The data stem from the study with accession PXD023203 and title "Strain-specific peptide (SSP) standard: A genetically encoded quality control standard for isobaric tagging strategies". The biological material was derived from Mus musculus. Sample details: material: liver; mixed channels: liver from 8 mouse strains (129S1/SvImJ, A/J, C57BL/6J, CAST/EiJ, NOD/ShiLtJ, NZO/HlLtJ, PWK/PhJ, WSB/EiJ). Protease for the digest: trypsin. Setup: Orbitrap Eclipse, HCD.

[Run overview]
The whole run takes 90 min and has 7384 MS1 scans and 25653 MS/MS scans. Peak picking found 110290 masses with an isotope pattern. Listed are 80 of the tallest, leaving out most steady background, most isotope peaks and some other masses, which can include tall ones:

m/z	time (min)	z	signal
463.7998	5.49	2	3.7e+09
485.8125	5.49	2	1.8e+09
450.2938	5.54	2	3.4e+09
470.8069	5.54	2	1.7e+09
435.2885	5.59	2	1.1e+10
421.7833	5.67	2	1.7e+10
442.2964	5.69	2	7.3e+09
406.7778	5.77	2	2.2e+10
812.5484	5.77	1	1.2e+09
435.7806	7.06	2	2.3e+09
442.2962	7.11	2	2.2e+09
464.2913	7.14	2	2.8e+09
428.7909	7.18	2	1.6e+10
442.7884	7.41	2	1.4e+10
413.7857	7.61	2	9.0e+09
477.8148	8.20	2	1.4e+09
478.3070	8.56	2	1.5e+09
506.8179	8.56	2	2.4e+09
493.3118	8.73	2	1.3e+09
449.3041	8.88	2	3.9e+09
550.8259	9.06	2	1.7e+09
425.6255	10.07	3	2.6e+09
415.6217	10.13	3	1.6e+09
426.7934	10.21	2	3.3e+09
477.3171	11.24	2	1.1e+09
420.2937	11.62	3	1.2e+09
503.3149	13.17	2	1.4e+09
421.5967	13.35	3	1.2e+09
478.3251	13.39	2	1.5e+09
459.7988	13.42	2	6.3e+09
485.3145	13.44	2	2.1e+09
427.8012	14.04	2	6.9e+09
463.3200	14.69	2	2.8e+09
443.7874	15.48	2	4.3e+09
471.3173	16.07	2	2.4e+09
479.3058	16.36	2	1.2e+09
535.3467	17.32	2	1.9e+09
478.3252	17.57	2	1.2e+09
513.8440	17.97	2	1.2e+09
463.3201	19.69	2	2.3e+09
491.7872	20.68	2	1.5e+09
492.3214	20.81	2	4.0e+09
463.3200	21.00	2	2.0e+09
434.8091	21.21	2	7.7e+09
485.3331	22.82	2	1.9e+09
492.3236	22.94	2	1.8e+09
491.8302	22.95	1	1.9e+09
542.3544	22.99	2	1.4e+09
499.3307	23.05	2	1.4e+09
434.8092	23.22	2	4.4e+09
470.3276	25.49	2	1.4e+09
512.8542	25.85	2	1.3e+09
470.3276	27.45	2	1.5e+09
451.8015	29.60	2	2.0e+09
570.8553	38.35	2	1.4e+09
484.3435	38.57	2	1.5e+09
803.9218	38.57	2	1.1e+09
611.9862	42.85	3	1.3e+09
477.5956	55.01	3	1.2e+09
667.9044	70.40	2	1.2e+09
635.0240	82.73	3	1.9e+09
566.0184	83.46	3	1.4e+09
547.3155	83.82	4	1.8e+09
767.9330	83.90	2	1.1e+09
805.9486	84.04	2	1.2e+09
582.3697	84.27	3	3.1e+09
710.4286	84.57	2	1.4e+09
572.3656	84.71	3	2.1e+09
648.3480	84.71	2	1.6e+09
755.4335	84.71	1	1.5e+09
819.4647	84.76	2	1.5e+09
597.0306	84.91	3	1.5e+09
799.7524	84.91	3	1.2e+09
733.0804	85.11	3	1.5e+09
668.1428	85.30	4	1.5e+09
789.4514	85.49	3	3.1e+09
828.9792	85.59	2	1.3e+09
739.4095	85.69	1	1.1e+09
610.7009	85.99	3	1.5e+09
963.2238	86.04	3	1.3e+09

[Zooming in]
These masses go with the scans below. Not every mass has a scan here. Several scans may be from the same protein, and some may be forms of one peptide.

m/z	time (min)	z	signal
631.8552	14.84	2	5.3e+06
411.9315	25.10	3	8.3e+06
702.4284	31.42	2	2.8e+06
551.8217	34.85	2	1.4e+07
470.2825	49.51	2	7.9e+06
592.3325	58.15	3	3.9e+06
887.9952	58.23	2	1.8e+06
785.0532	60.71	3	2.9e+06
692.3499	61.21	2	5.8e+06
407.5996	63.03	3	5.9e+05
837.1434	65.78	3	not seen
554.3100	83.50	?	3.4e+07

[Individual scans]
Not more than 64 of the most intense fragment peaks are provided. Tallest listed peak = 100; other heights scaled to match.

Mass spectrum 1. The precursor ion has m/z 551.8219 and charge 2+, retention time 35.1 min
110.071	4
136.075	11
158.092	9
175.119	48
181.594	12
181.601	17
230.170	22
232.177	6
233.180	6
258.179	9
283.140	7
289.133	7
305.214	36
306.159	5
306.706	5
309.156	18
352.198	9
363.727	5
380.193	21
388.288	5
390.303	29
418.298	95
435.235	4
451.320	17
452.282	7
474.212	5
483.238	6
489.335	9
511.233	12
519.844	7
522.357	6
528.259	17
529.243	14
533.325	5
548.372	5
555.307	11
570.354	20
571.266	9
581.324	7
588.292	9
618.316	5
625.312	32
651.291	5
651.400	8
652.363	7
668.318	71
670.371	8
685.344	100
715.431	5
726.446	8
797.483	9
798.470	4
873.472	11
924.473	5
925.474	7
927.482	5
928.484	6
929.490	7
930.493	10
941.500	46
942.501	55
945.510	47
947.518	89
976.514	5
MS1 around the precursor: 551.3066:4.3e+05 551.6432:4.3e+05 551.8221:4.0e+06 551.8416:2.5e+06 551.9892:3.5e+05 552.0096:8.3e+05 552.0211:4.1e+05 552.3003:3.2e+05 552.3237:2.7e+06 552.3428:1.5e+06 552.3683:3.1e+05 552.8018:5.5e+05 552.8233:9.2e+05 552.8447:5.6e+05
Peak labels: 175.119 is y1 +R, 306.159 is y2 +M, 588.292 is y5 +PNA, 685.344 is y6 +P, 418.298 is b1 +(+304.21)-L, 726.446 is b4 +PPN, 797.483 is b5 +A, 158.092 is y1-17, 289.133 is y2-17, 474.212 is y4-17, 571.266 is y5-17, 668.318 is y6-17, 390.303 is a1, 283.140 is int PNA, 309.156 is int PPN, 380.193 is int PPNA, 511.233 is int PPNAM, 305.214 is intact tag
Putative peptide: (+304.21)-LPPNAMR (confident)

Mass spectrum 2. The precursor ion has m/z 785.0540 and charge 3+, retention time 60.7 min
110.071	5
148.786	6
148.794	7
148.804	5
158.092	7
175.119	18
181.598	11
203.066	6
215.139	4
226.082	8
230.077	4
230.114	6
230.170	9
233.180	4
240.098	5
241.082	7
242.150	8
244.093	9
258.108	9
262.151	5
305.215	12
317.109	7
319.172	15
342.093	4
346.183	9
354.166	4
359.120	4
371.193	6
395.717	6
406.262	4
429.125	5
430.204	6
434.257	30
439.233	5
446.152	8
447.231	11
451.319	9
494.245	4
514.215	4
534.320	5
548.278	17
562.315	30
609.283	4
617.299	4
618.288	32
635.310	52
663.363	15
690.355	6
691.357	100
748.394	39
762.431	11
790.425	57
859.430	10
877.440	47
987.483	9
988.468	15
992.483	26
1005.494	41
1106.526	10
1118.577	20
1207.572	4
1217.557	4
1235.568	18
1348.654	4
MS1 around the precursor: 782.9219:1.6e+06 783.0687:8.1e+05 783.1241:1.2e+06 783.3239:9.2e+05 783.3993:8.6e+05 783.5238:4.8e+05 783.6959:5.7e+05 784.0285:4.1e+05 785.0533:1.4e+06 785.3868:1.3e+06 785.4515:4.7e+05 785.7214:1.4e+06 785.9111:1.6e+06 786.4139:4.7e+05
Peak labels: 175.119 is y1 +R, 262.151 is y2 +S, 319.172 is y3 +G, 447.231 is y4 +Q, 548.278 is y5 +T, 635.310 is y6 +S, 748.394 is y7 +L, 877.440 is y8 +E, 1005.494 is y9 +Q, 1118.577 is y10 +L, 434.257 is b1 +(+304.21)-E, 562.315 is b2 +Q, 691.357 is b3 +E, 790.425 is b4 +V, 992.483 is b6 +SD, 1106.526 is b7 +N, 1235.568 is b8 +E, 1348.654 is b9 +L, 158.092 is y1-17, 430.204 is y4-17, 617.299 is y6-18, 618.288 is y6-17, 859.430 is y8-18, 987.483 is y9-18, 988.468 is y9-17, 494.245 is y9-18^2, 1217.557 is b8-18, 406.262 is a1, 534.320 is a2, 663.363 is a3, 762.431 is a4, 1207.572 is a8, 203.066 is int SD, 226.082 is int NE-18, 230.077 is int DN, 230.114 is int TQ, 240.098 is int QE-18, 242.150 is int LQ, 244.093 is int NE, 258.108 is int QE, 317.109 is int SDN, 359.120 is int DNE, 371.193 is int ELQ, 446.152 is int SDNE, 305.215 is intact tag
Putative peptide: (+304.21)-EQEVSDNELQELSTQGSR (confident)

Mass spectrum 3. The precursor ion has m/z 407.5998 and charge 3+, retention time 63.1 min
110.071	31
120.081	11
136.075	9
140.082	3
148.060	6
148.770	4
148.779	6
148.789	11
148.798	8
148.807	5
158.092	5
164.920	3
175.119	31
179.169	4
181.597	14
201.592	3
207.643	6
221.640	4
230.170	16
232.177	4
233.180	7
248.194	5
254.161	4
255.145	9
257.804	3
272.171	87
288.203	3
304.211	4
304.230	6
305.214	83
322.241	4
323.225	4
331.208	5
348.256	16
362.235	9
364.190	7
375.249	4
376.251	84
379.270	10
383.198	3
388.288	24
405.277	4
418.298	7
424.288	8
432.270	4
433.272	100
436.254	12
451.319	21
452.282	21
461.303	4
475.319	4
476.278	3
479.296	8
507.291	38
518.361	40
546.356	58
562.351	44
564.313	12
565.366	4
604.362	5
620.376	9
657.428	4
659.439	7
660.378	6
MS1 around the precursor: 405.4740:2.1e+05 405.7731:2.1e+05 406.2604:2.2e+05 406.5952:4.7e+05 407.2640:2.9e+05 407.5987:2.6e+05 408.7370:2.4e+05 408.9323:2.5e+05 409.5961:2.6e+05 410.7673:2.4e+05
Peak labels: nothing assigned
Putative peptide: not identified

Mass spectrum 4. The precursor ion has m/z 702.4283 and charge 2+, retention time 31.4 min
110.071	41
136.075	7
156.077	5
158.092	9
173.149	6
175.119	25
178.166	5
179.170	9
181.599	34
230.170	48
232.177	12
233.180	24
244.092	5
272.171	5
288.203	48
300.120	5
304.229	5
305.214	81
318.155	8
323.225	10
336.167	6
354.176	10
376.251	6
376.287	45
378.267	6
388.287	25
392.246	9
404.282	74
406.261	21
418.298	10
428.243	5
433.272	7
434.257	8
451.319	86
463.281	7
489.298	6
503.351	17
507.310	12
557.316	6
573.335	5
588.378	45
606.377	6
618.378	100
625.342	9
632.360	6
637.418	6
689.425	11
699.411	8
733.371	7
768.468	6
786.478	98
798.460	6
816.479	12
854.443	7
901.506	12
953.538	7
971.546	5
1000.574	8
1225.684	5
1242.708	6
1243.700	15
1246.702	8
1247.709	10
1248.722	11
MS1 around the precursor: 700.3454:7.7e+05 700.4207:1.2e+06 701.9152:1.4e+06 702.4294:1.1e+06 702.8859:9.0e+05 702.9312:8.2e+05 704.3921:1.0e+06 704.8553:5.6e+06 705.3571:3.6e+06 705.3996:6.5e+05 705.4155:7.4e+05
Peak labels: 451.319 is y1 +K(+304.21), 588.378 is y2 +H, 689.425 is y3 +T, 786.478 is y4 +P, 901.506 is y5 +D, 1000.574 is y6 +V, 404.282 is b1 +(+304.21)-V, 503.351 is b2 +V, 618.378 is b3 +D, 816.479 is b5 +PT, 953.538 is b6 +H, 768.468 is y4-18, 798.460 is b5-18, 376.287 is a1, 318.155 is int PTH-18, 336.167 is int PTH, 110.071 is H immonium, 305.214 is intact tag
Putative peptide: (+304.21)-VVDPTHK(+304.21) (confident)

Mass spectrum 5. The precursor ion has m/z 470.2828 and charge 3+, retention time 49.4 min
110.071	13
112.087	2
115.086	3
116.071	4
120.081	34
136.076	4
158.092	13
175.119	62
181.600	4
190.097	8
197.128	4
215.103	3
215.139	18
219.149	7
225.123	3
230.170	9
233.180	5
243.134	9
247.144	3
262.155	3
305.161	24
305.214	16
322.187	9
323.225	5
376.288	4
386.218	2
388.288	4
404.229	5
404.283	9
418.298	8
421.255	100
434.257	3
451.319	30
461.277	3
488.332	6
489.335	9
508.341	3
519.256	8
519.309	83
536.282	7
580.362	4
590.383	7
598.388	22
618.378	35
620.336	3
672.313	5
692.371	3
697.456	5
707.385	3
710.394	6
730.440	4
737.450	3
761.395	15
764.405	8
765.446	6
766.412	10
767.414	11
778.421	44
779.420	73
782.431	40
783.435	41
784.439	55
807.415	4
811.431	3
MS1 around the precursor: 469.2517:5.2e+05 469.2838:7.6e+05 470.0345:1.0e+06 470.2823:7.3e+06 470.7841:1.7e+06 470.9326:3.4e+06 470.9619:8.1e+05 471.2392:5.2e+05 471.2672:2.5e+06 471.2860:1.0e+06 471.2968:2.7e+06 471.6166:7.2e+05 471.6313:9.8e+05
Peak labels: nothing assigned
Putative peptide: unidentified

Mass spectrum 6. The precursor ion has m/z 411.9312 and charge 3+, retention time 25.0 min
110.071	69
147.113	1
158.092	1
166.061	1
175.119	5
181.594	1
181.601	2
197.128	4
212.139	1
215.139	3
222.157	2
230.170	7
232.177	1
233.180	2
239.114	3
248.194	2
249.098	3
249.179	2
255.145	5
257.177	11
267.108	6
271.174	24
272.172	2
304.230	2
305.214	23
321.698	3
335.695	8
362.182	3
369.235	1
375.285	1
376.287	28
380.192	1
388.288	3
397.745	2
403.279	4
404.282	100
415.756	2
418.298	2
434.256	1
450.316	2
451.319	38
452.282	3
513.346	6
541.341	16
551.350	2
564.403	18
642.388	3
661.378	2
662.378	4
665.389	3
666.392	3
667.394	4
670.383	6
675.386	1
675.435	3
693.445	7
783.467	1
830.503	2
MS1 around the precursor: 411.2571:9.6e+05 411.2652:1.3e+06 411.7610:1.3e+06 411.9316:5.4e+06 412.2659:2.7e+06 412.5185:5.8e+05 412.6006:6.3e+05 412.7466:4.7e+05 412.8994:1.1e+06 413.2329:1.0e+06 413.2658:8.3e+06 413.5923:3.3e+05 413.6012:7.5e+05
Peak labels: nothing assigned
Putative peptide: no reliable match

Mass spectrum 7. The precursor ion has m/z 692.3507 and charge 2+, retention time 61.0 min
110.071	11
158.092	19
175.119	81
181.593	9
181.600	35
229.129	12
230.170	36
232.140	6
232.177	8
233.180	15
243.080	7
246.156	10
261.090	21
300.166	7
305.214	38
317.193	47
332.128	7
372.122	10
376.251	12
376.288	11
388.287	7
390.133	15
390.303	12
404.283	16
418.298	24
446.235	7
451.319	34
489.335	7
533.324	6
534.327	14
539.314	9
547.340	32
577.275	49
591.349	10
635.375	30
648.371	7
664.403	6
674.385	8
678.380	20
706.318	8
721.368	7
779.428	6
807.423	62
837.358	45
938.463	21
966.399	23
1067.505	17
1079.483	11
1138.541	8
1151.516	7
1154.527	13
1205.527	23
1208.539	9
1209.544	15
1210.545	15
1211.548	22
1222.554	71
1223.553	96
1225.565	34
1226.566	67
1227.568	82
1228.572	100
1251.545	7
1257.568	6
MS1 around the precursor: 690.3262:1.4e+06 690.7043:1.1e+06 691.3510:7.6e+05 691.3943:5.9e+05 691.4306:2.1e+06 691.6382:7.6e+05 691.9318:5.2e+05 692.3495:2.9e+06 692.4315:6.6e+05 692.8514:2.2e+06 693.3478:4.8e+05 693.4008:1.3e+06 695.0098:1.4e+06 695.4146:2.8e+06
Peak labels: 175.119 is y1 +R, 246.156 is y2 +A, 317.193 is y3 +A, 446.235 is y4 +E, 577.275 is y5 +M, 706.318 is y6 +E, 837.358 is y7 +M, 966.399 is y8 +E, 418.298 is b1 +(+304.21)-L, 547.340 is b2 +E, 678.380 is b3 +M, 807.423 is b4 +E, 938.463 is b5 +M, 1067.505 is b6 +E, 1138.541 is b7 +A, 158.092 is y1-17, 229.129 is y2-17, 300.166 is y3-17, 390.303 is a1, 779.428 is a4, 332.128 is int MEA, 372.122 is int EME-18, 390.133 is int EME, 305.214 is intact tag
Putative peptide: (+304.21)-LEMEMEAAR (confident)

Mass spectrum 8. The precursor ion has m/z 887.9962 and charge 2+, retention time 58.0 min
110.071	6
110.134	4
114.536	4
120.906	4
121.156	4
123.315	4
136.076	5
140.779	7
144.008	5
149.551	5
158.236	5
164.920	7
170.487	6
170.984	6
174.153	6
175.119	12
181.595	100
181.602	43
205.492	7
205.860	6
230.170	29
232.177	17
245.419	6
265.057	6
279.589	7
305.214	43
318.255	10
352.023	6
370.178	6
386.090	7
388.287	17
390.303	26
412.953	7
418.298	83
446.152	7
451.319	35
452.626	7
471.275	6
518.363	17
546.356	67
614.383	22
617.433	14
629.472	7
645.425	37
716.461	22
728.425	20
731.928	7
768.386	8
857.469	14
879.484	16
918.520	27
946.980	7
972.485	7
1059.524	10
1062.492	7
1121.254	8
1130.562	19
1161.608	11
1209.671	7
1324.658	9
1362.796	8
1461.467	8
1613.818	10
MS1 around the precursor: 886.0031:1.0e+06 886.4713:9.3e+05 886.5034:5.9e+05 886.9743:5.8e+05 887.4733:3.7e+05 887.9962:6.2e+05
Peak labels: 451.319 is y1 +K(+304.21), 614.383 is y2 +Y, 728.425 is y3 +N, 857.469 is y4 +E, 1059.524 is y6 +SD, 1130.562 is y7 +A, 418.298 is b1 +(+304.21)-L, 546.356 is b2 +Q, 645.425 is b3 +V, 716.461 is b4 +A, 918.520 is b6 +SD, 1161.608 is b8 +EN, 1324.658 is b9 +Y, 390.303 is a1, 518.363 is a2, 617.433 is a3, 879.484 is prec-17^2, 446.152 is int SDEN, 136.076 is Y immonium, 305.214 is intact tag
Putative peptide: (+304.21)-LQVASDENYK(+304.21) (confident)

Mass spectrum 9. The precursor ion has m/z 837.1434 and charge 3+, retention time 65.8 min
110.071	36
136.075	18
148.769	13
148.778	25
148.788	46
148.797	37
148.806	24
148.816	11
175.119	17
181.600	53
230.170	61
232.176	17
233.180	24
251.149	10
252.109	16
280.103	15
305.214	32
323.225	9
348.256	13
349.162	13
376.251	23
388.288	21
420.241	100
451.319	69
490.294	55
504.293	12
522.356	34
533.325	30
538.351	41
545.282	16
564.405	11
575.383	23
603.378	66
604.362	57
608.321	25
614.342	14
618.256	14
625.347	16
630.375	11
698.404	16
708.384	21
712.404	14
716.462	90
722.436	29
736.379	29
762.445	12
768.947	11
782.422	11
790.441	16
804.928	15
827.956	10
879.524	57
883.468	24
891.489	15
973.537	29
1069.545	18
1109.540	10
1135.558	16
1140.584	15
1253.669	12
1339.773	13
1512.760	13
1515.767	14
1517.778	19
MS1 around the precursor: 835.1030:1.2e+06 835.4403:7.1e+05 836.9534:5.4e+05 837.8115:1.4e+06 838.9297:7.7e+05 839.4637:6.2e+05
Peak labels: 451.319 is y1 +K(+304.21), 522.356 is y2 +A, 722.436 is y4 +AE, 973.537 is y6 +HN, 1339.773 is y10, 376.251 is b1 +(+304.21)-A, 490.294 is b2 +N, 603.378 is b3 +I, 716.462 is b4 +I, 879.524 is b5 +Y, 614.342 is b9^2, 712.404 is b11^2 +PV, 768.947 is b12^2 +I, 348.256 is a1, 575.383 is a3, 252.109 is int GHG, 349.162 is int PGHG, 545.282 is int PGHGPV, 110.071 is H immonium, 136.075 is Y immonium, 305.214 is intact tag
Putative peptide: (+304.21)-ANIIYPGHGPVIHNAEAK(+304.21) (confident)
Likely interfering peptide: (+304.21)-DIAWTEDSK(+304.21) [z=2] - 533.325 is b2, 538.351 is y2, 604.362 is b3, 782.422 is y4, 790.441 is b4, 883.468 is y5, 891.489 is b5, 1069.545 is y6, 1135.558 is b7, 1140.584 is y7, 1253.669 is y8

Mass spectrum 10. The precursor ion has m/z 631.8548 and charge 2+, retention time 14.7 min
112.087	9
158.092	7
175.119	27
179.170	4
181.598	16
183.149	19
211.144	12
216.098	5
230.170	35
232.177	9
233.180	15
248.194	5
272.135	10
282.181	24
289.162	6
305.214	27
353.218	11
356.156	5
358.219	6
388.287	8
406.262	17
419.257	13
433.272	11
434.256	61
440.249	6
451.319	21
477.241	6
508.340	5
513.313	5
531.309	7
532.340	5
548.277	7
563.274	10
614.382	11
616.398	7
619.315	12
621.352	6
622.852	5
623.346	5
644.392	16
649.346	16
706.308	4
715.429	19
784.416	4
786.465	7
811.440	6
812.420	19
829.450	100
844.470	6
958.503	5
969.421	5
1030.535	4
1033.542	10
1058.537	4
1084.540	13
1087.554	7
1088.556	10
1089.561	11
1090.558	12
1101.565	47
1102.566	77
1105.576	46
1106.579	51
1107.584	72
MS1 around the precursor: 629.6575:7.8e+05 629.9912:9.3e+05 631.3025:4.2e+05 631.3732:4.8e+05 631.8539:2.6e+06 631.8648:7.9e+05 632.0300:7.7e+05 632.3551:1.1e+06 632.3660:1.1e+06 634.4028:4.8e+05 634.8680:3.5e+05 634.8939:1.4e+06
Peak labels: 175.119 is y1 +R, 289.162 is y2 +N, 477.241 is y4 +ST, 548.277 is y5 +A, 619.315 is y6 +A, 829.450 is y8 +PI, 434.256 is b1 +(+304.21)-E, 531.309 is b2 +P, 644.392 is b3 +I, 715.429 is b4 +A, 786.465 is b5 +A, 158.092 is y1-17, 272.135 is y2-17, 811.440 is y8-18, 812.420 is y8-17, 406.262 is a1, 616.398 is a3, 622.852 is prec-18^2, 623.346 is prec-17^2, 282.181 is int PIA, 353.218 is int PIAA, 440.249 is int PIAAS, 112.087 is R-17 immonium, 305.214 is intact tag
Putative peptide: (+304.21)-EPIAASTNR (confident)

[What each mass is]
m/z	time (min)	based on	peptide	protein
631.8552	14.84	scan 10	(+304.21)-EPIAASTNR	Sptan1
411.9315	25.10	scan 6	not assigned	-
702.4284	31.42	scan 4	(+304.21)-VVDPTHK(+304.21)	Serpina1e (or a close relative)
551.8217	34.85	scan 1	(+304.21)-LPPNAMR	Eci2
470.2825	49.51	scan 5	not assigned	-
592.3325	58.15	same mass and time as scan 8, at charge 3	(+304.21)-LQVASDENYK(+304.21)	Sptan1
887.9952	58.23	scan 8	(+304.21)-LQVASDENYK(+304.21)	Sptan1
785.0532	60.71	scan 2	(+304.21)-EQEVSDNELQELSTQGSR	Clu
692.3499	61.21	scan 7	(+304.21)-LEMEMEAAR	Nono
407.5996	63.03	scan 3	not assigned	-
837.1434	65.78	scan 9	(+304.21)-ANIIYPGHGPVIHNAEAK(+304.21)	Lactb2
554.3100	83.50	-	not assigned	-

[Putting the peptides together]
- Scans 8 and 10: 2 peptides of Spectrin alpha chain, non-erythrocytic 1 (Sptan1, P16546). These scans cover residues 64-73 and 804-812 of its 2472 residues.